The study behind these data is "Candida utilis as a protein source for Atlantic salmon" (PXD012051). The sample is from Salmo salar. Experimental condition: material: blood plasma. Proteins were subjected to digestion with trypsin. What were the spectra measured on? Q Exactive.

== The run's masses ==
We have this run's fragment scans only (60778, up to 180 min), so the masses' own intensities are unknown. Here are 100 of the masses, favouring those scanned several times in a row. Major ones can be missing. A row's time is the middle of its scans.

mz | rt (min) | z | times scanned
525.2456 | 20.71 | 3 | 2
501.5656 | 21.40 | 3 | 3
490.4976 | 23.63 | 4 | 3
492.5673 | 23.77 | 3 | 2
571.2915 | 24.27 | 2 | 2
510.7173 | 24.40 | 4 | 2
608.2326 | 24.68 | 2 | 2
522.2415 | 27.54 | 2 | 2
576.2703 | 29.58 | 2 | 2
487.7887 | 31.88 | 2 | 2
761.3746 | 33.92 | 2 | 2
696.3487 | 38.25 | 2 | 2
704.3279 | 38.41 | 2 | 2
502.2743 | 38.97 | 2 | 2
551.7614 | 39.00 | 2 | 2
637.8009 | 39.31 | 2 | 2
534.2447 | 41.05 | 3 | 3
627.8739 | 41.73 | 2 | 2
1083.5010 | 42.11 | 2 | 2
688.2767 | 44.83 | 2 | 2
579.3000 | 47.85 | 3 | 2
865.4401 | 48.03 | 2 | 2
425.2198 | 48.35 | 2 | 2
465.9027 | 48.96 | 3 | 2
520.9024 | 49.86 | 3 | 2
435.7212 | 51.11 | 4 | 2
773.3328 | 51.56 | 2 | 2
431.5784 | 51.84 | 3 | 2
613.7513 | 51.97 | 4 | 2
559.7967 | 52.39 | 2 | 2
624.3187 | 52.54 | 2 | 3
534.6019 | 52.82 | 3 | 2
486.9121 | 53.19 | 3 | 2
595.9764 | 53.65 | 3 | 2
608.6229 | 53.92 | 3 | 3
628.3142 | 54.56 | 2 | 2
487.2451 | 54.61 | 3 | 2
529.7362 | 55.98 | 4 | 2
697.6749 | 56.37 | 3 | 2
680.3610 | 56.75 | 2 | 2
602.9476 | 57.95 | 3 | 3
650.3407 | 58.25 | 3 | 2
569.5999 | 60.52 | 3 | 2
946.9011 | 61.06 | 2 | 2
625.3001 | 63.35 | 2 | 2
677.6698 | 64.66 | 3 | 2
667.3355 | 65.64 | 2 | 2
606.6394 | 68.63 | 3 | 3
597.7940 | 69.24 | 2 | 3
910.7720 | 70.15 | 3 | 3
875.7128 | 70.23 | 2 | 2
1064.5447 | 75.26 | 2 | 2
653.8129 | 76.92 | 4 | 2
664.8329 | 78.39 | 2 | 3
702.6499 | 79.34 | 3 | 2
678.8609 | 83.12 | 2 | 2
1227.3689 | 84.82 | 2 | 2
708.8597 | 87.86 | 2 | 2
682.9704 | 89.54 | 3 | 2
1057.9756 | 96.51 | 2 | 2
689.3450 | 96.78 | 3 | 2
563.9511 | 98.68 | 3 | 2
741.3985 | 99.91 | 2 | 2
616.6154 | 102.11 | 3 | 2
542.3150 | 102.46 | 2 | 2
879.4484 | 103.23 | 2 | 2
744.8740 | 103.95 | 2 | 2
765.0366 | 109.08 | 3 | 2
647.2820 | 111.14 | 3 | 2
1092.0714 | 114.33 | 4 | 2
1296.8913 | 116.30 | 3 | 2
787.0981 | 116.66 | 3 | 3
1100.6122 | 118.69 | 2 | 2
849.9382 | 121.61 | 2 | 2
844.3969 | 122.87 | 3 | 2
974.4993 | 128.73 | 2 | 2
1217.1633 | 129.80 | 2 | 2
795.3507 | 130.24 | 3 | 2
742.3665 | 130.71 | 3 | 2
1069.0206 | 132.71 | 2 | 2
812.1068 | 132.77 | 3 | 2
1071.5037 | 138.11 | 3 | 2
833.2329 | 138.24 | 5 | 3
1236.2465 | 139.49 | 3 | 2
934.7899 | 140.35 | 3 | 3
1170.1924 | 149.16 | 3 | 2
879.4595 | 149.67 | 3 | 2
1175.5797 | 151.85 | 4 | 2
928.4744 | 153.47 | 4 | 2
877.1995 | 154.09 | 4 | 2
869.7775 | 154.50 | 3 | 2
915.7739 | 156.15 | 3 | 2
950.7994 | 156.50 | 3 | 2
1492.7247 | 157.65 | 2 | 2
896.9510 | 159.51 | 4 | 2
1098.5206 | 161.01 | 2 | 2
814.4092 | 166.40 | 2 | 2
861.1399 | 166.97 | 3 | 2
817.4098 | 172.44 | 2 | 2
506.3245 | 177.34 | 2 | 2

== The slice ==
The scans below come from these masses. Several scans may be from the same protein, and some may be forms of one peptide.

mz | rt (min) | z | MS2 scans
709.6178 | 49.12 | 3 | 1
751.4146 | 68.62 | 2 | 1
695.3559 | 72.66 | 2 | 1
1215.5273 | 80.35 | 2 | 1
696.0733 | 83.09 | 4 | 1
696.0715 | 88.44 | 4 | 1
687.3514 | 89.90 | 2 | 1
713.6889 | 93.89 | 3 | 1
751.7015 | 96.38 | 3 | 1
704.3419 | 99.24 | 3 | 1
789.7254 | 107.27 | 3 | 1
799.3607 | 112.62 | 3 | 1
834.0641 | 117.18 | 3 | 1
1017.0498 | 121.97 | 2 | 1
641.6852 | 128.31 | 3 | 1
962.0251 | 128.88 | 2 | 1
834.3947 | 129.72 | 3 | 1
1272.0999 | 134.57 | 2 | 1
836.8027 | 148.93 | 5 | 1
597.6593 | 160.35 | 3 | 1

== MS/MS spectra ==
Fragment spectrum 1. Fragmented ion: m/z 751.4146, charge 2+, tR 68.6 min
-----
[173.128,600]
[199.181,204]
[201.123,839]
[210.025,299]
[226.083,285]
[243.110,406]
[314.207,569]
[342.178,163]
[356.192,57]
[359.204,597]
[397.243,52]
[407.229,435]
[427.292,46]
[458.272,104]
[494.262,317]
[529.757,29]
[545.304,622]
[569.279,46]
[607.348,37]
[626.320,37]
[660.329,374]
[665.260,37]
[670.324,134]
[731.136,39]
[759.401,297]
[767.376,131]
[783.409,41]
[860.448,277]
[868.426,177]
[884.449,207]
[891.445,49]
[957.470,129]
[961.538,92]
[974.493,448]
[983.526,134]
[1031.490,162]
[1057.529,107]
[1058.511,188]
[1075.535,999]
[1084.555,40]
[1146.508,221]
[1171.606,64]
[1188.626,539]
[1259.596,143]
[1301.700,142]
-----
Fragment matches: 359.20 [y3+]; 458.27 [y4+]; 545.30 [y5+]; 660.33 [y6+]; 759.40 [y7+]; 860.45 [y8+]; 974.49 [y9+]; 1075.54 [y10+]; 1188.63 [y11+]; 1301.70 [y12+]; 201.12 [b2+]; 314.21 [b3+]; 427.29 [b4+]; 342.18 [y3-NH3+]; 957.47 [y9-NH3+]; 1057.53 [y10-H2O+]; 1058.51 [y10-NH3+]; 529.76 [y10-NH3++]; 173.13 [a2+]
Top hit: SIIITNTVDSVPSR
Match probability: 99%
Source protein: Uncharacterized protein isoform X1 (LOC106581121, A0A1S3NSH8)

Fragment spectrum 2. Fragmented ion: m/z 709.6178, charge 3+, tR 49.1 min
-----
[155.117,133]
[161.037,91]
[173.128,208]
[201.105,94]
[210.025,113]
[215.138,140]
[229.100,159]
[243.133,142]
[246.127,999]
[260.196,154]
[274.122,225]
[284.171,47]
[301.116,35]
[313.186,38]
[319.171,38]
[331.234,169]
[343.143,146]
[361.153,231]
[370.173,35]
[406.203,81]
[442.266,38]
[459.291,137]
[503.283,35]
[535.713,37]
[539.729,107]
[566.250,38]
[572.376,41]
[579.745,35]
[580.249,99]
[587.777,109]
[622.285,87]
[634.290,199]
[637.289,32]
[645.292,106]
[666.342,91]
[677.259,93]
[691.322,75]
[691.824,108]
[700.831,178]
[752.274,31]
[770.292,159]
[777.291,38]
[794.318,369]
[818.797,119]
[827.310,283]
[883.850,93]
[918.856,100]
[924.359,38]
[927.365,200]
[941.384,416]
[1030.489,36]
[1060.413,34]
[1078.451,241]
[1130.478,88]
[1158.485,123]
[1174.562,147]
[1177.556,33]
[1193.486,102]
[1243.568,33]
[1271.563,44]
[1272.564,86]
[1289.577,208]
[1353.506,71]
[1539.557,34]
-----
Fragment matches: 319.17 [y3+]; 406.20 [y4+]; 634.29 [y6+]; 794.32 [y7+]; 941.38 [y8+]; 1078.45 [y9+]; 539.73 [y9++]; 1193.49 [y10+]; 1353.51 [y11+]; 677.26 [y11++]; 1539.56 [y13+]; 770.29 [y13++]; 827.31 [y14++]; 883.85 [y15++]; 927.37 [y16++]; 274.12 [b2+]; 361.15 [b3+]; 645.29 [b6+]; 777.29 [y7-NH3+]; 924.36 [y8-NH3+]; 818.80 [y14-NH3++]; 918.86 [y16-NH3++]; 343.14 [b3-H2O+]; 246.13 [a2+]; 301.12 [internal NGE]
Top hit: C[Carbamidomethyl]LSLNGEC[Carbamidomethyl]DHFC[Carbamidomethyl]NNSGSR
Match probability: 75%

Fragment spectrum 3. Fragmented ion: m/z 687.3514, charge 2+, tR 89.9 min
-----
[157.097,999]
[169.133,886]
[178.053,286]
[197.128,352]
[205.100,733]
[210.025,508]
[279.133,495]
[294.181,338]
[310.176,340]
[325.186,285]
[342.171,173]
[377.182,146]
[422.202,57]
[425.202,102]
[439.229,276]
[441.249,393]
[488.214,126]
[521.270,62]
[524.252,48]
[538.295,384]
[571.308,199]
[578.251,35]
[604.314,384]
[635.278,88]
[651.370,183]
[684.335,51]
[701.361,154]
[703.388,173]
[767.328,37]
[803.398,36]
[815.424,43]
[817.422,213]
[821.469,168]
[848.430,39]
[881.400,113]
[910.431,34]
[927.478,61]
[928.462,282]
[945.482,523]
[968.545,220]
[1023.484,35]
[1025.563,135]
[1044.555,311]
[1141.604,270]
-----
Fragment matches: 294.18 [y2+]; 441.25 [y3+]; 604.31 [y4+]; 703.39 [y5+]; 817.42 [y6+]; 945.48 [y7+]; 1044.56 [y8+]; 1141.60 [y9+]; 571.31 [y9++]; 928.46 [y7-NH3+]; 205.10 [a2+]; 325.19 [internal PVQ]; 377.18 [internal NVY]; 439.23 [internal PVQN]; 524.25 [internal NVYF]; 538.30 [internal PVQNV]; 701.36 [internal PVQNVY]
Top hit: TMPVQNVYFFK
Match probability: 99%
Source protein: Vitronectin b isoform X1 (vtnb, A0ABM3EP01)

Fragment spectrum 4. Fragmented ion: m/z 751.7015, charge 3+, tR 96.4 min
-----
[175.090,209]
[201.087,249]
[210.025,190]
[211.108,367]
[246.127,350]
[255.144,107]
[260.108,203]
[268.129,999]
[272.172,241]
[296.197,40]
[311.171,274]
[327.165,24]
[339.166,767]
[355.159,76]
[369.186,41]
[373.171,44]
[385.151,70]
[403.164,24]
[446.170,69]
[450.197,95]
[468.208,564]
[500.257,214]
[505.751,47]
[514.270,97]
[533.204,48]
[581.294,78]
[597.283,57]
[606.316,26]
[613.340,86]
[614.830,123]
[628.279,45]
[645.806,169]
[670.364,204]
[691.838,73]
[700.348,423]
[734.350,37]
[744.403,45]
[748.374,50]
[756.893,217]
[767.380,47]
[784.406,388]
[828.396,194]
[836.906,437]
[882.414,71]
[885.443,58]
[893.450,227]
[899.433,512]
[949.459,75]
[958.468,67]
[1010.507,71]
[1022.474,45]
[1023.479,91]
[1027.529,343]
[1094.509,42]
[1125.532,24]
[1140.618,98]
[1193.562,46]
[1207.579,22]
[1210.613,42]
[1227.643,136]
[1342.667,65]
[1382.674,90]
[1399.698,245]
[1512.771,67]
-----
Fragment matches: 272.17 [y2+]; 500.26 [y4+]; 613.34 [y5+]; 670.36 [y6+]; 784.41 [y7+]; 899.43 [y8+]; 1027.53 [y9+]; 514.27 [y9++]; 1140.62 [y10+]; 1227.64 [y11+]; 1342.67 [y12+]; 1399.70 [y13+]; 700.35 [y13++]; 1512.77 [y14+]; 756.89 [y14++]; 836.91 [y15++]; 893.45 [y16++]; 211.11 [b2+]; 268.13 [b3+]; 339.17 [b4+]; 468.21 [b5+]; 581.29 [b6+]; 255.14 [y2-NH3+]; 369.19 [y3-NH3+]; 767.38 [y7-NH3+]; 882.41 [y8-NH3+]; 1010.51 [y9-NH3+]; 505.75 [y9-NH3++]; 1210.61 [y11-NH3+]; 1382.67 [y13-NH3+]; 691.84 [y13-NH3++]; 748.37 [y14-NH3++]; 828.40 [y15-NH3++]; 949.46 [y17-NH3++]; 450.20 [b5-H2O+]; 311.17 [a4+]; 201.09 [internal AE]; 373.17 [internal IGDS]; 385.15 [internal EIC[Carbamidomethyl]-H2O]; 403.16 [internal EIC[Carbamidomethyl]]; 446.17 [internal C[Carbamidomethyl]IGD]
Top hit: LN[Ammonia-loss]GAEIC[Carbamidomethyl]IGDSLKDNGINNPR
Match probability: 75%
Source protein: Uncharacterized protein isoform X1 (LOC106581121, A0A1S3NSH8), if the peptide is right

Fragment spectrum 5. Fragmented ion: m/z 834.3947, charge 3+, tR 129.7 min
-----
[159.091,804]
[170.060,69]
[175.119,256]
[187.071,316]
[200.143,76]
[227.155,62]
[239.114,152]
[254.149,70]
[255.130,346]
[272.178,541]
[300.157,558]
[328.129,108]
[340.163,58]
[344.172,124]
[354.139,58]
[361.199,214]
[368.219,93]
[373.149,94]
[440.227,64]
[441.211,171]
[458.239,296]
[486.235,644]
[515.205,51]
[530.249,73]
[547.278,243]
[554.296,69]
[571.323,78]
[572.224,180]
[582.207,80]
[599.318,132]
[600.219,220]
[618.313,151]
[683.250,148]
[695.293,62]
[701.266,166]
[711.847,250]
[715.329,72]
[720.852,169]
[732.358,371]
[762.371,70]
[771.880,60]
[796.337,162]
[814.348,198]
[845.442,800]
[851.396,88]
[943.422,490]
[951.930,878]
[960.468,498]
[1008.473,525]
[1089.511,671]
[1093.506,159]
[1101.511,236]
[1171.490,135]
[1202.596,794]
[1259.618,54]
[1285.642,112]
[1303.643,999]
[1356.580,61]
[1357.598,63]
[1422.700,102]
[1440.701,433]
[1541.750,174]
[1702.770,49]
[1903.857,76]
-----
Fragment matches: 175.12 [y1+]; 361.20 [y2+]; 547.28 [y3+]; 618.31 [y4+]; 732.36 [y5+]; 845.44 [y6+]; 960.47 [y7+]; 1089.51 [y8+]; 1202.60 [y9+]; 1303.64 [y10+]; 1440.70 [y11+]; 720.85 [y11++]; 1541.75 [y12+]; 851.40 [y13++]; 951.93 [y16++]; 1008.47 [y17++]; 1101.51 [y18++]; 187.07 [b2+]; 300.16 [b3+]; 486.24 [b4+]; 599.32 [b5+]; 344.17 [y2-NH3+]; 530.25 [y3-NH3+]; 715.33 [y5-NH3+]; 1285.64 [y10-H2O+]; 1422.70 [y11-H2O+]; 711.85 [y11-H2O++]; 762.37 [y12-H2O++]; 943.42 [y16-NH3++]; 458.24 [a4+]; 571.32 [a5+]; 239.11 [internal TH]; 340.16 [internal THT]; 159.09 [W immonium]
Top hit: N[Deamidated]AIWIGGSC[Carbamidomethyl]THTLEDINAWWR
Match probability: 95%
Source protein: Uncharacterized protein isoform X1 (LOC106581121, A0A1S3NSH8)

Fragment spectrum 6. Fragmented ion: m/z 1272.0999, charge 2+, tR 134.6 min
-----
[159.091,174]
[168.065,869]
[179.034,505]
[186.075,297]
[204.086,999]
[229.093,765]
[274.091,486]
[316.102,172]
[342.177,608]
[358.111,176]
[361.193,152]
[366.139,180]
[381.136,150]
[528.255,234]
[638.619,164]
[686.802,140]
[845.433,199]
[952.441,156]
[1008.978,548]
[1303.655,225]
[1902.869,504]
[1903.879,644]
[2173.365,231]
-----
Fragment matches: 361.19 [y2+]; 845.43 [y6+]; 1303.66 [y10+]; 1902.87 [y16+]; 229.09 [b2+]; 342.18 [b3+]; 528.26 [b4+]; 159.09 [W immonium]; 1903.88 [y16+ M+1]
Top hit: [Carbamyl]-NAIWIGGSC[Carbamidomethyl]THTLEDINAWWR
Match probability: 35%
Source protein: Uncharacterized protein isoform X1 (LOC106581121, A0A1S3NSH8), if the peptide is right

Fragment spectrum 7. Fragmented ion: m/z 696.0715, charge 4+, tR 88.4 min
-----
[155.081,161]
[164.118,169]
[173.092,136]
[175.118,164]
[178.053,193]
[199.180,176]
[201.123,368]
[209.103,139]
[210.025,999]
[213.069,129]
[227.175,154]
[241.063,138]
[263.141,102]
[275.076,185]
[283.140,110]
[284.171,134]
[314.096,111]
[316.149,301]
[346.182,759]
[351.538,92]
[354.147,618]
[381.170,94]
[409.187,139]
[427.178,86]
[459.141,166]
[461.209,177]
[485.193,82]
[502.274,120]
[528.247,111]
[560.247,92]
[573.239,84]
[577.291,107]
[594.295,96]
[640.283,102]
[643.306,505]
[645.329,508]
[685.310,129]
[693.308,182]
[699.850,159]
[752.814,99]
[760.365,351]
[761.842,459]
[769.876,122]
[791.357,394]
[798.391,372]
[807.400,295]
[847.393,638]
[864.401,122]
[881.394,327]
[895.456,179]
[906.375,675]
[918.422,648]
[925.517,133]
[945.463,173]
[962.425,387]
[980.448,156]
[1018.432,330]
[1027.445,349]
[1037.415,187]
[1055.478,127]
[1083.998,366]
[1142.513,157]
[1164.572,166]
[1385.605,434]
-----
Fragment matches: 175.12 [y1+]; 346.18 [y3+]; 461.21 [y4+]; 645.33 [y6+]; 760.37 [y7+]; 847.39 [y8+]; 918.42 [y9+]; 1055.48 [y10+]; 528.25 [y10++]; 1142.51 [y11+]; 1385.61 [y13+]; 693.31 [y13++]; 761.84 [y14++]; 962.43 [y17++]; 173.09 [b2+]; 1018.43 [y18-NH3++]; 155.08 [b2-H2O+]; 283.14 [b3-H2O+]; 485.19 [b5-H2O+]; 316.15 [internal SDL]
Top hit: ATQSDLIENTWHGWSHASN[Deamidated]AIDGNR
Match probability: 99%
Source protein: Uncharacterized protein isoform X1 (LOC106581121, A0A1S3NSH8)

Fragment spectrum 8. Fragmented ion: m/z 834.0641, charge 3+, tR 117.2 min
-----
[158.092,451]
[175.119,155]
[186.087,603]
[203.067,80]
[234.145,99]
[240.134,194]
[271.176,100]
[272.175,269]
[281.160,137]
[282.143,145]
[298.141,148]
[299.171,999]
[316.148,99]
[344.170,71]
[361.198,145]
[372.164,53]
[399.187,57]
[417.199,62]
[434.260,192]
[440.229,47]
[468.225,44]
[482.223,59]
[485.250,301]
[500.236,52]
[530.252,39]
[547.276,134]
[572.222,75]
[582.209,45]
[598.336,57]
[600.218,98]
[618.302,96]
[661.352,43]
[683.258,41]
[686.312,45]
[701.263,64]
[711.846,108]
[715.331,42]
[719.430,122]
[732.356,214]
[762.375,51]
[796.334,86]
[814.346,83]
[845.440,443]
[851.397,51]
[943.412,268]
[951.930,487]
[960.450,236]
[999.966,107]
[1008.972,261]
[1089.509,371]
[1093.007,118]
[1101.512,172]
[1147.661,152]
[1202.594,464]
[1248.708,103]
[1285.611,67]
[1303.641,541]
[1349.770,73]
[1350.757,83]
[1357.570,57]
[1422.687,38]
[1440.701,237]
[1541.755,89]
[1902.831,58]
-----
Against scan 5, this peptide measures about 0.99 Da lighter. The peaks in common include scan 5's y8+, y9+, y10+, y11+, y12+, y13++, y16++ and y18++. Moved by the same mass: that scan's b3+ to 299.17, b4+ to 485.25, b5+ to 598.34.
Fragment matches: 175.12 [y1+]; 361.20 [y2+]; 547.28 [y3+]; 732.36 [y5+]; 845.44 [y6+]; 1089.51 [y8+]; 1202.59 [y9+]; 1303.64 [y10+]; 1440.70 [y11+]; 1541.76 [y12+]; 851.40 [y13++]; 951.93 [y16++]; 1101.51 [y18++]; 186.09 [b2+]; 299.17 [b3+]; 485.25 [b4+]; 598.34 [b5+]; 344.17 [y2-NH3+]; 530.25 [y3-NH3+]; 715.33 [y5-NH3+]; 1422.69 [y11-H2O+]; 711.85 [y11-H2O++]; 762.38 [y12-H2O++]; 943.41 [y16-NH3++]; 999.97 [y17-NH3++]; 1093.01 [y18-NH3++]; 281.16 [b3-H2O+]; 282.14 [b3-NH3+]; 468.23 [b4-NH3+]; 158.09 [a2+]; 271.18 [a3+]; 372.16 [internal NAW]
Top hit: NAIWIGGSC[Carbamidomethyl]THTLEDINAWWR
Match probability: 99%
Source protein: Uncharacterized protein isoform X1 (LOC106581121, A0A1S3NSH8)

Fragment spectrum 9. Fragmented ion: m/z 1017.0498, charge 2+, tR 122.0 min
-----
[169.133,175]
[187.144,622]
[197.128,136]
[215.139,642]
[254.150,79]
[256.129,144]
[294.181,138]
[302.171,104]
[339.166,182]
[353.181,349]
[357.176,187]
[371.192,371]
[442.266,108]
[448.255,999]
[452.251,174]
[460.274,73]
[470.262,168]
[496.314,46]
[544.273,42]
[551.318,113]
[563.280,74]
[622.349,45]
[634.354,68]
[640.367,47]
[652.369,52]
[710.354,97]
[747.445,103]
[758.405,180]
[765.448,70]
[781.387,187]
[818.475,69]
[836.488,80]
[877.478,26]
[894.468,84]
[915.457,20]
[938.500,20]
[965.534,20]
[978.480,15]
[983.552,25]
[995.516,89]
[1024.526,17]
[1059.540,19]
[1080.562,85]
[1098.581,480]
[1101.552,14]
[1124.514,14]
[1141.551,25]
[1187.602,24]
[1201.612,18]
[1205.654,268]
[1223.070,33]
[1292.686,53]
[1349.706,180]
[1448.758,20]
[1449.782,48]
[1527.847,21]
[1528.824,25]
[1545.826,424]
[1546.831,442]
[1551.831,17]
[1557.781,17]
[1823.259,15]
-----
Fragment matches: 294.18 [y2+]; 448.26 [y4+]; 563.28 [y5+]; 710.35 [y6+]; 781.39 [y7+]; 894.47 [y8+]; 995.52 [y9+]; 1205.65 [y11+]; 1292.69 [y12+]; 1349.71 [y13+]; 1545.83 [y15+]; 215.14 [b2+]; 302.17 [b3+]; 197.13 [b2-H2O+]; 371.19 [b4-H2O+]; 470.26 [b5-H2O+]; 187.14 [a2+]; 254.15 [internal PVG]; 496.31 [internal PLTLA]; 551.32 [internal PVGSPL]; 1546.83 [y15+ M+1]
Top hit: TISSVPVGSPLTLAFDPGFK
Match probability: 99%
Source protein: a variant or close relative of Uncharacterized protein isoform X1 (LOC106581121, A0A1S3NSH8)

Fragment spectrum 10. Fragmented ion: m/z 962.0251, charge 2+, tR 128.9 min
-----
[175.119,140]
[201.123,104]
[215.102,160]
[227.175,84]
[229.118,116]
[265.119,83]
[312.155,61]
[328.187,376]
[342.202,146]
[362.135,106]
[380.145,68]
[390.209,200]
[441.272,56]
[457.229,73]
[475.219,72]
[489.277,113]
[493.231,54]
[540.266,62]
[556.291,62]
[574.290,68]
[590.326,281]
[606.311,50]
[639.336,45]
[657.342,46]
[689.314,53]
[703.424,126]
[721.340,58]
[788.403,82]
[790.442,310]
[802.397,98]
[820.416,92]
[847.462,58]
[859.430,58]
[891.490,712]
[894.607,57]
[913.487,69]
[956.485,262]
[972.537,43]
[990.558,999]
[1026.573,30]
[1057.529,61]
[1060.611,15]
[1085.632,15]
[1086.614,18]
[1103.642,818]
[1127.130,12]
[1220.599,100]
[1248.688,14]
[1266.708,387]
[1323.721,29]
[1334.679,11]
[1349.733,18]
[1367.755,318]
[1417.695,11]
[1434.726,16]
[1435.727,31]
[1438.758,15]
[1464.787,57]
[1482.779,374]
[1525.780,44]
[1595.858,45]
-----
Fragment matches: 175.12 [y1+]; 390.21 [y3+]; 489.28 [y4+]; 590.33 [y5+]; 790.44 [y7+]; 891.49 [y8+]; 990.56 [y9+]; 1103.64 [y10+]; 1266.71 [y11+]; 1367.76 [y12+]; 1482.78 [y13+]; 1595.86 [y14+]; 215.10 [b2+]; 328.19 [b3+]; 441.27 [b4+]; 657.34 [b6+]; 820.42 [b7+]; 1085.63 [y10-H2O+]; 1086.61 [y10-NH3+]; 1248.69 [y11-H2O+]; 1349.73 [y12-H2O+]; 639.34 [b6-H2O+]; 802.40 [b7-H2O+]; 201.12 [internal VT]; 227.18 [internal LL]; 229.12 [internal DL]; 265.12 [internal TY]; 342.20 [internal DLL]; 362.14 [internal DTY-H2O]; 380.15 [internal DTY]; 457.23 [internal DLLD]; 493.23 [internal LDTY]
Top hit: VDLLDTYIVTSITVTNR
Match probability: 99%
Source protein: Uncharacterized protein isoform X1 (LOC106581121, A0A1S3NSH8)

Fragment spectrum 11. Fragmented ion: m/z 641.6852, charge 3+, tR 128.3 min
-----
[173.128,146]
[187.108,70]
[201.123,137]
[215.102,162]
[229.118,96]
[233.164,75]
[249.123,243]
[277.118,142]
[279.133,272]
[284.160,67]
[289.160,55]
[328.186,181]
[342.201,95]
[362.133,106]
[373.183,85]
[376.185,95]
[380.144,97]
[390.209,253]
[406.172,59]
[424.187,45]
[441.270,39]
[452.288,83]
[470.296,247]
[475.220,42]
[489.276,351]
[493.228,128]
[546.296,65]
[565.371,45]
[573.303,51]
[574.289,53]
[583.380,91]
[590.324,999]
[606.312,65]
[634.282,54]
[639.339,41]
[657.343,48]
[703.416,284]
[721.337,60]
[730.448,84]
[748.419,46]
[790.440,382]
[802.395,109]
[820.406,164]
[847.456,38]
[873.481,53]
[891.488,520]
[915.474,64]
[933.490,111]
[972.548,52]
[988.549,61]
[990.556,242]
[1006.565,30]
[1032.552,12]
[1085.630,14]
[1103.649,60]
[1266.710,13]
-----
The same neutral mass as scan 10, in a different charge state. Shared peaks include scan 10's y3+, y4+, y5+, y7+, y8+, y9+, y10+ and y11+.
Fragment matches: 289.16 [y2+]; 390.21 [y3+]; 489.28 [y4+]; 590.32 [y5+]; 790.44 [y7+]; 891.49 [y8+]; 990.56 [y9+]; 1103.65 [y10+]; 1266.71 [y11+]; 215.10 [b2+]; 328.19 [b3+]; 441.27 [b4+]; 657.34 [b6+]; 820.41 [b7+]; 933.49 [b8+]; 1032.55 [b9+]; 373.18 [y3-NH3+]; 573.30 [y5-NH3+]; 873.48 [y8-H2O+]; 972.55 [y9-H2O+]; 1085.63 [y10-H2O+]; 639.34 [b6-H2O+]; 802.40 [b7-H2O+]; 915.47 [b8-H2O+]; 187.11 [a2+]; 173.13 [internal VT-CO]; 201.12 [internal VT]; 229.12 [internal DL]; 342.20 [internal DLL]; 362.13 [internal DTY-H2O]; 380.14 [internal DTY]; 493.23 [internal LDTY]
Top hit: VDLLDTYIVTSITVTNR
Match probability: 99%
Source protein: Uncharacterized protein isoform X1 (LOC106581121, A0A1S3NSH8)

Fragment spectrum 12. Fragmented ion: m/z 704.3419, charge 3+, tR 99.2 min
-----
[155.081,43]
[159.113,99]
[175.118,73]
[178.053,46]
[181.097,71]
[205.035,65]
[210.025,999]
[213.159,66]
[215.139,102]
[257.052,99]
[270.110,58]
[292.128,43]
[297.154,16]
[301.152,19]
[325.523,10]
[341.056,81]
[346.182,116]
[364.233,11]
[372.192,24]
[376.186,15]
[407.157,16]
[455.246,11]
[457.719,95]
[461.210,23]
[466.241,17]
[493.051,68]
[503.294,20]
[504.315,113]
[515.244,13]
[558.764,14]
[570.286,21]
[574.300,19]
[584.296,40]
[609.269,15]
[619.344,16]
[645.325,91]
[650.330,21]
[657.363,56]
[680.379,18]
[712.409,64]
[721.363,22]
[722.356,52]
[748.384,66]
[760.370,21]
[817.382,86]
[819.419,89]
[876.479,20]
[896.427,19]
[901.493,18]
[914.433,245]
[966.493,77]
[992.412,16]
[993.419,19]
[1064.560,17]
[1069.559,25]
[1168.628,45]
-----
Fragment matches: 175.12 [y1+]; 346.18 [y3+]; 461.21 [y4+]; 574.30 [y5+]; 645.33 [y6+]; 760.37 [y7+]; 817.38 [y8+]; 914.43 [y9+]; 457.72 [y9++]; 301.15 [b3+]; 896.43 [y9-H2O+]; 155.08 [b2-H2O+]; 570.29 [b6-H2O+]; 270.11 [internal PGN[Deamidated]]
Top hit: ATQSSLYEFGIPGN[Deamidated]AIDGNR
Match probability: 90%
Source protein: Uncharacterized protein isoform X1 (LOC106581121, A0A1S3NSH8)

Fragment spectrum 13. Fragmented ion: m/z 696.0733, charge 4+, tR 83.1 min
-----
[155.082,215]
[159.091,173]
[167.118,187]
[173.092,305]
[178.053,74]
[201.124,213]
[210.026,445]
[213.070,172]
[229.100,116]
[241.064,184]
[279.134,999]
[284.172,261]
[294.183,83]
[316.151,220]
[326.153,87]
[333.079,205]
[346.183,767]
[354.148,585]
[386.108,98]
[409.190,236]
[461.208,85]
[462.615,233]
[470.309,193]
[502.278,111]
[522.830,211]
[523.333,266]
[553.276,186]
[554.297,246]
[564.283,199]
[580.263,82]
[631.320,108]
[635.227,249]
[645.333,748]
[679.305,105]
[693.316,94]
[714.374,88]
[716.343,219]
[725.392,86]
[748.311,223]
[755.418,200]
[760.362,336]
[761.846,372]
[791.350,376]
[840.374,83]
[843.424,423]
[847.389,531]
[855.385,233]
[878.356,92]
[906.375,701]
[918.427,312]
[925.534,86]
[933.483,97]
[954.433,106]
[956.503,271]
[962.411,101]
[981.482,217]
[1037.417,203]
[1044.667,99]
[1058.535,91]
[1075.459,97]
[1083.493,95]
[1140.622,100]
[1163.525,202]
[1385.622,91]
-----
Same precursor as scan 7, but 5 min earlier. Shared peaks include that scan's y4+, y6+, y7+, y8+, y9+, y13+, y13++ and y14++.
Fragment matches: 346.18 [y3+]; 461.21 [y4+]; 645.33 [y6+]; 760.36 [y7+]; 847.39 [y8+]; 918.43 [y9+]; 1385.62 [y13+]; 693.32 [y13++]; 761.85 [y14++]; 1083.49 [y19++]; 173.09 [b2+]; 279.13 [y5-NH3++]; 155.08 [b2-H2O+]; 855.39 [b15-NH3++]; 316.15 [internal SDL]; 159.09 [W immonium]
Top hit: ATQSDLIENTWHGWSHASN[Deamidated]AIDGNR
Match probability: 90%
Source protein: Uncharacterized protein isoform X1 (LOC106581121, A0A1S3NSH8)

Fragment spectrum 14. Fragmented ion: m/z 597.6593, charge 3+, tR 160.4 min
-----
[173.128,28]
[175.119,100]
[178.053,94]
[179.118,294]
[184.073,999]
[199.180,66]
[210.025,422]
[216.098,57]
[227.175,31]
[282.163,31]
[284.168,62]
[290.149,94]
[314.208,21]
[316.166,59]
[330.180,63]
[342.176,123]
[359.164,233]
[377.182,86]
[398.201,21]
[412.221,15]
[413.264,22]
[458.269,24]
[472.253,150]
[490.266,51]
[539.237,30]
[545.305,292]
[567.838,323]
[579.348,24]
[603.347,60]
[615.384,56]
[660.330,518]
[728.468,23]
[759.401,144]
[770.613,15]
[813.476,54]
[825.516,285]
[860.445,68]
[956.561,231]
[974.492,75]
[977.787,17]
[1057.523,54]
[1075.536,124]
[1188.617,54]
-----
Against scan 1, this peptide measures about 289.14 Da heavier. The peaks in common include scan 1's y4+, y5+, y6+, y7+, y8+, y9+, y10+ and y11+. Moved by the same mass: that scan's b2+ to 490.27 (b4+ here), b3+ to 603.35 (b5+ here).
Fragment matches: 175.12 [y1+]; 458.27 [y4+]; 545.31 [y5+]; 660.33 [y6+]; 759.40 [y7+]; 860.45 [y8+]; 974.49 [y9+]; 1075.54 [y10+]; 1188.62 [y11+]; 290.15 [b2+]; 377.18 [b3+]; 490.27 [b4+]; 603.35 [b5+]; 342.18 [y3-NH3+]; 1057.52 [y10-H2O+]; 472.25 [b4-H2O+]; 314.21 [internal SII]
Top hit: [Carbamyl]-VFSIIITNTVDSVPSR
Match probability: 85%
Source protein: Uncharacterized protein isoform X1 (LOC106581121, A0A1S3NSH8)

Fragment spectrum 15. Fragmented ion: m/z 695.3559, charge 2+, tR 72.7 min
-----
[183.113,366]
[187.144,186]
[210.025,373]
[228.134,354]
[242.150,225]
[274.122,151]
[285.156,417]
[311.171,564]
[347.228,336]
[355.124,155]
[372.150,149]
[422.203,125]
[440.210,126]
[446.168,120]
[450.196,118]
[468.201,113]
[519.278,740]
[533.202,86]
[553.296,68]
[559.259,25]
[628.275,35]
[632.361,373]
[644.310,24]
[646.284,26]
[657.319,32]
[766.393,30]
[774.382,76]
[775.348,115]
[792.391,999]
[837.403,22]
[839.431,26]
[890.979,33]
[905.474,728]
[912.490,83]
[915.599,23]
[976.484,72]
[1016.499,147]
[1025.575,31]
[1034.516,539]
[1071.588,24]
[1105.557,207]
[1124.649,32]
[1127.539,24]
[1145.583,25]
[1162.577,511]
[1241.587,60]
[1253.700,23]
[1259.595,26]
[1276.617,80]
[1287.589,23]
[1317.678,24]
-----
Fragment matches: 347.23 [y3+]; 519.28 [y5+]; 632.36 [y6+]; 792.39 [y7+]; 905.47 [y8+]; 1034.52 [y9+]; 1105.56 [y10+]; 1162.58 [y11+]; 1276.62 [y12+]; 228.13 [b2+]; 285.16 [b3+]; 774.38 [y7-H2O+]; 1016.50 [y9-H2O+]; 1259.60 [y12-NH3+]; 274.12 [internal IC[Carbamidomethyl]]; 372.15 [internal NGAE]; 446.17 [internal C[Carbamidomethyl]IGD]
Top hit: LNGAEIC[Carbamidomethyl]IGDSLK
Match probability: 99%
Source protein: Uncharacterized protein isoform X1 (LOC106581121, A0A1S3NSH8)

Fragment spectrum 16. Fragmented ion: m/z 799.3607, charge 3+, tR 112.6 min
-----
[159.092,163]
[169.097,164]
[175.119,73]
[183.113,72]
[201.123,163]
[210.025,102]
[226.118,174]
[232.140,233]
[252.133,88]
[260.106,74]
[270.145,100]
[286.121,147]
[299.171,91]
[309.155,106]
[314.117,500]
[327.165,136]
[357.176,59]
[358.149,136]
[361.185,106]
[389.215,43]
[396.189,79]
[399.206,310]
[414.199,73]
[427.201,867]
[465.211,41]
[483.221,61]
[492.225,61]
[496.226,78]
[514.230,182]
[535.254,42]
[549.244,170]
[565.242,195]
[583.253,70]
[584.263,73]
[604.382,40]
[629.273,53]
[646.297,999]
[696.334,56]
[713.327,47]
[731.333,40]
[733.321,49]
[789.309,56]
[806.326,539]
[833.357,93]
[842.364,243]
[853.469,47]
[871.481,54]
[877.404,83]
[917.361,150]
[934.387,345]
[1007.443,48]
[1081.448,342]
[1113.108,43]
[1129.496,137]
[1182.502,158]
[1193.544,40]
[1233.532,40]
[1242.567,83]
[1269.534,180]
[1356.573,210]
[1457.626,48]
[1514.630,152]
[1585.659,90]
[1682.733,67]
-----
Fragment matches: 175.12 [y1+]; 232.14 [y2+]; 361.19 [y3+]; 492.23 [y4+]; 549.24 [y5+]; 646.30 [y6+]; 806.33 [y7+]; 934.39 [y8+]; 1081.45 [y9+]; 1182.50 [y10+]; 1269.53 [y11+]; 1356.57 [y12+]; 1457.63 [y13+]; 1514.63 [y14+]; 1585.66 [y15+]; 1682.73 [y16+]; 314.12 [b3+]; 427.20 [b4+]; 514.23 [b5+]; 629.27 [y6-NH3+]; 789.31 [y7-NH3+]; 917.36 [y8-NH3+]; 833.36 [y16-NH3++]; 496.23 [b5-H2O+]; 583.25 [b6-H2O+]; 696.33 [b7-H2O+]; 286.12 [a3+]; 399.21 [a4+]; 169.10 [internal PA]; 183.11 [internal IS-H2O]; 201.12 [internal IS]; 226.12 [internal PAG]; 327.17 [internal PAGT]; 414.20 [internal PAGTS]
Top hit: C[Pyro-carbamidomethyl]AVISSIPAGTSSTFQC[Carbamidomethyl]PGMEGR
Match probability: 70%
Source protein: a variant or close relative of Uncharacterized protein isoform X1 (LOC106581121, A0A1S3NSH8), if the peptide is right

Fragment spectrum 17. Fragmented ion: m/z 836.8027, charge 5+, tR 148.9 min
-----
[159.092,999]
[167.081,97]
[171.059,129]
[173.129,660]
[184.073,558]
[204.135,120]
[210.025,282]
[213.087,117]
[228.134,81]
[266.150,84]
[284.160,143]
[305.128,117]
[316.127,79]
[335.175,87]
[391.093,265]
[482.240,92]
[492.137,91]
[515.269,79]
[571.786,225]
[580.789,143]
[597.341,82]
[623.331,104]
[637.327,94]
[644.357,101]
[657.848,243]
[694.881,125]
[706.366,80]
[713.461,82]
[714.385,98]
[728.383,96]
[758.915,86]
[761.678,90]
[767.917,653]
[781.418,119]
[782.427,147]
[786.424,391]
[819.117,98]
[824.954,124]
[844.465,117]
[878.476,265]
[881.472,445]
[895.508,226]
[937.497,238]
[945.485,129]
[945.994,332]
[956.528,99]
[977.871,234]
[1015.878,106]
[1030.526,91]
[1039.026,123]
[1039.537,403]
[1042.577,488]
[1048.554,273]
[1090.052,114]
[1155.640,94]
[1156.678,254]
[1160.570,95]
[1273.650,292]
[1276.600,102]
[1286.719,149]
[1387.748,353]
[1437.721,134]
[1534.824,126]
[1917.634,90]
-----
Fragment matches: 597.34 [y5+]; 895.51 [y8+]; 1042.58 [y9+]; 1286.72 [y11+]; 1387.75 [y12+]; 1534.82 [y13+]; 767.92 [y13++]; 881.47 [y15++]; 945.99 [y16++]; 1039.03 [y17++]; 878.48 [y8-NH3+]; 758.92 [y13-H2O++]; 937.50 [y16-NH3++]; 1030.53 [y17-NH3++]; 266.15 [internal PSV-H2O]; 284.16 [internal PSV]; 391.09 [internal C[Carbamidomethyl]DD]; 492.14 [internal C[Carbamidomethyl]DDT]; 159.09 [W immonium]
Top hit: SSPSVLFTHYTNLYC[Carbamidomethyl]DDTWENLFTMLFQGLQGHKK via the M+2 peak
Match probability: 80%
Lower-ranked matches: SSPSVLFTHYTN[Deamidated]LYC[Carbamidomethyl]DDTWENLFTMLFQGLQGHKK via the M+1 peak (10%)
Deamidation and a 13C precursor both add about 1 Da.
Source protein: Vitronectin b isoform X1 (vtnb, A0ABM3EP01)

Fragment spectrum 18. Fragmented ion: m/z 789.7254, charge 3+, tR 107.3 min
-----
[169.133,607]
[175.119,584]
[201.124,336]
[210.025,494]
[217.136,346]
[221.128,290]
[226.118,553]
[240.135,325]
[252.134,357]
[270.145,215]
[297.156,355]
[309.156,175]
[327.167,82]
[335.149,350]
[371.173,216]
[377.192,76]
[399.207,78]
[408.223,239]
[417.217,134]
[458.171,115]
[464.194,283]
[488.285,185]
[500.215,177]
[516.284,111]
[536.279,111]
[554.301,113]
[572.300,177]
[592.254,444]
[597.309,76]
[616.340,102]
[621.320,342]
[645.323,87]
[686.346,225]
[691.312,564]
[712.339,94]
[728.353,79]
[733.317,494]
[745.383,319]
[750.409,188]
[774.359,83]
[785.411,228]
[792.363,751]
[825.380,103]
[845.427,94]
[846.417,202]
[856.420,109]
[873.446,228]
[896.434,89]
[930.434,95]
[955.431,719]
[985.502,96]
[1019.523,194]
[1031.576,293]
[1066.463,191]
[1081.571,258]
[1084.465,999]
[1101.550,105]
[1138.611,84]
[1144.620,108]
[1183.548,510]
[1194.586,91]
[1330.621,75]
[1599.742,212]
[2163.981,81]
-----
Fragment matches: 175.12 [y1+]; 335.15 [y2+]; 464.19 [y3+]; 592.25 [y4+]; 691.31 [y5+]; 792.36 [y6+]; 955.43 [y7+]; 1084.47 [y8+]; 1183.55 [y9+]; 1330.62 [y10+]; 1599.74 [y13+]; 572.30 [b6+]; 774.36 [y6-H2O+]; 1066.46 [y8-H2O+]; 240.14 [b3-H2O+]; 554.30 [b6-H2O+]; 750.41 [b8-H2O+]; 201.12 [internal TV]; 252.13 [internal PAT-H2O]; 270.15 [internal PAT]; 516.28 [internal PATFV]; 645.32 [internal PATFVE]
Top hit: ASVQSVPVPATFVEYTVQEC[Carbamidomethyl]R
Match probability: 99%
Source protein: Fetuin-B (si:ch211-262h13.5, A0A1S3KKB4)

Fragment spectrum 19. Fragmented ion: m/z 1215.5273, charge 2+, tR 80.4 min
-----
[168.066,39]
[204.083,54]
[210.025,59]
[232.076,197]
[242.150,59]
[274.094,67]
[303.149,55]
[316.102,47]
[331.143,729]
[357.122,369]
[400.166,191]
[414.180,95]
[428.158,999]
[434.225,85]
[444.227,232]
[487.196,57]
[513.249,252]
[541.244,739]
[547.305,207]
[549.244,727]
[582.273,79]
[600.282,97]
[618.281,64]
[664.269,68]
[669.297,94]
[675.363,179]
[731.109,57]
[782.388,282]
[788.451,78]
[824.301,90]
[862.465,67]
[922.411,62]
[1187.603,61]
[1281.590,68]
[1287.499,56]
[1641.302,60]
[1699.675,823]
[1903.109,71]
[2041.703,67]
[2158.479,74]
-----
Fragment matches: 549.24 [y5+]; 664.27 [y6+]; 824.30 [y7+]; 1287.50 [y11+]; 1699.68 [y16+]; 232.08 [b2+]; 331.14 [b3+]; 444.23 [b4+]; 513.25 [b5-H2O+]; 600.28 [b6-H2O+]; 303.15 [a3+]
Top hit: C[Carbamidomethyl]AVISSIPGGNSSTFQC[Carbamidomethyl]N[Deamidated]GMEGR
Match probability: 90%
Source protein: Uncharacterized protein isoform X1 (LOC106581121, A0A1S3NSH8)

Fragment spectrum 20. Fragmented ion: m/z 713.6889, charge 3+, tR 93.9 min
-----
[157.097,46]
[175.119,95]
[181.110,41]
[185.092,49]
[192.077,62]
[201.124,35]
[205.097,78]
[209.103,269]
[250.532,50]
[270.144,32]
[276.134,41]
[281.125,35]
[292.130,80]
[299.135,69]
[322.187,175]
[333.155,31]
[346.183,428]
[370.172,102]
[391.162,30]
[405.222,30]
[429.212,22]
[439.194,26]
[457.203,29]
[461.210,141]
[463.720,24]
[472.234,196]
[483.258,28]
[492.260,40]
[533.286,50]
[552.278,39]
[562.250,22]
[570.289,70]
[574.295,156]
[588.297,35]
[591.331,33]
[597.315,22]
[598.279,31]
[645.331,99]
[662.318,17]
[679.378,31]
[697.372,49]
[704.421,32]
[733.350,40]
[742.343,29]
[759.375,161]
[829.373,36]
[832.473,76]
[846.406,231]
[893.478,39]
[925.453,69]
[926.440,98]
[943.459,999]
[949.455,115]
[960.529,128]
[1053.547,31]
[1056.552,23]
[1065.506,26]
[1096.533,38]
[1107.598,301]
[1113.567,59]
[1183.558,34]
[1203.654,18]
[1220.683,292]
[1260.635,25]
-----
Fragment matches: 175.12 [y1+]; 346.18 [y3+]; 461.21 [y4+]; 574.30 [y5+]; 645.33 [y6+]; 759.38 [y7+]; 846.41 [y8+]; 943.46 [y9+]; 472.23 [y9++]; 1056.55 [y10+]; 1113.57 [y11+]; 1260.64 [y12+]; 588.30 [b6+]; 742.34 [y7-NH3+]; 829.37 [y8-NH3+]; 925.45 [y9-H2O+]; 926.44 [y9-NH3+]; 463.72 [y9-NH3++]; 1096.53 [y11-NH3+]; 370.17 [b4-H2O+]; 457.20 [b5-H2O+]; 570.29 [b6-H2O+]; 733.35 [b7-H2O+]; 1065.51 [b10-H2O+]; 157.10 [internal PS-CO]; 185.09 [internal PS]; 201.12 [internal SL]; 205.10 [internal FG]; 276.13 [internal QF]; 281.13 [internal PSN-H2O]; 292.13 [internal YQ]; 299.14 [internal PSN]; 333.16 [internal QFG]; 439.19 [internal YQF]; 483.26 [internal PSNAI]; 552.28 [internal LYQF]; 598.28 [internal PSNAID]
Top hit: ATQSSLYQFGIPSNAIDGNR
Match probability: 99%
Source protein: a variant or close relative of Uncharacterized protein isoform X1 (LOC106581121, A0A1S3NSH8)

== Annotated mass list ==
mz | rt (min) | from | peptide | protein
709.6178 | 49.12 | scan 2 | C[Carbamidomethyl]LSLNGEC[Carbamidomethyl]DHFC[Carbamidomethyl]NNSGSR (uncertain) | -
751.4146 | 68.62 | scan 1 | SIIITNTVDSVPSR | Uncharacterized protein isoform X1 (A0A1S3NSH8)
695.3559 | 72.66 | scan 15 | LNGAEIC[Carbamidomethyl]IGDSLK | Uncharacterized protein isoform X1 (A0A1S3NSH8)
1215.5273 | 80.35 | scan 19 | C[Carbamidomethyl]AVISSIPGGNSSTFQC[Carbamidomethyl]N[Deamidated]GMEGR | Uncharacterized protein isoform X1 (A0A1S3NSH8)
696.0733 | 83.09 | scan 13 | ATQSDLIENTWHGWSHASN[Deamidated]AIDGNR | Uncharacterized protein isoform X1 (A0A1S3NSH8)
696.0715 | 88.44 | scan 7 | ATQSDLIENTWHGWSHASN[Deamidated]AIDGNR | Uncharacterized protein isoform X1 (A0A1S3NSH8)
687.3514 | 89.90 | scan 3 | TMPVQNVYFFK | vtnb
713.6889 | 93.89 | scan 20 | ATQSSLYQFGIPSNAIDGNR | a variant or close relative of Uncharacterized protein isoform X1 (A0A1S3NSH8)
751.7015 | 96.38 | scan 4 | LN[Ammonia-loss]GAEIC[Carbamidomethyl]IGDSLKDNGINNPR (uncertain) | Uncharacterized protein isoform X1 (A0A1S3NSH8), if the peptide is right
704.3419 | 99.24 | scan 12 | ATQSSLYEFGIPGN[Deamidated]AIDGNR | Uncharacterized protein isoform X1 (A0A1S3NSH8)
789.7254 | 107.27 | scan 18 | ASVQSVPVPATFVEYTVQEC[Carbamidomethyl]R | si:ch211-262h13.5
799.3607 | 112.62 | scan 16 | C[Pyro-carbamidomethyl]AVISSIPAGTSSTFQC[Carbamidomethyl]PGMEGR (uncertain) | a variant or close relative of Uncharacterized protein isoform X1 (A0A1S3NSH8), if the peptide is right
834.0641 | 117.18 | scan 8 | NAIWIGGSC[Carbamidomethyl]THTLEDINAWWR | Uncharacterized protein isoform X1 (A0A1S3NSH8)
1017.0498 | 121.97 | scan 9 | TISSVPVGSPLTLAFDPGFK | a variant or close relative of Uncharacterized protein isoform X1 (A0A1S3NSH8)
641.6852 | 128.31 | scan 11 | VDLLDTYIVTSITVTNR | Uncharacterized protein isoform X1 (A0A1S3NSH8)
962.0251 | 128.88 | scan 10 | VDLLDTYIVTSITVTNR | Uncharacterized protein isoform X1 (A0A1S3NSH8)
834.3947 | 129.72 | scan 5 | N[Deamidated]AIWIGGSC[Carbamidomethyl]THTLEDINAWWR | Uncharacterized protein isoform X1 (A0A1S3NSH8)
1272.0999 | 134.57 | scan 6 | [Carbamyl]-NAIWIGGSC[Carbamidomethyl]THTLEDINAWWR (only a guess) | Uncharacterized protein isoform X1 (A0A1S3NSH8), if the peptide is right
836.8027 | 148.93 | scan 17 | SSPSVLFTHYTNLYC[Carbamidomethyl]DDTWENLFTMLFQGLQGHKK via the M+2 peak (uncertain) | vtnb
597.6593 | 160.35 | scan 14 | [Carbamyl]-VFSIIITNTVDSVPSR | Uncharacterized protein isoform X1 (A0A1S3NSH8)

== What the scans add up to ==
- Scans 1, 5, 7, 8, 9, 10, 11, 12, 13, 14, 15, 19 and 20: 10 peptides of Uncharacterized protein isoform X1 (LOC106581121, A0A1S3NSH8) or of its close relatives. Scans 4, 6 and 16 may belong here too.
- Scans 3 and 17: 2 peptides of Vitronectin b isoform X1 (vtnb, A0ABM3EP01). These scans cover residues 272-306 and 405-415 of its 469 residues.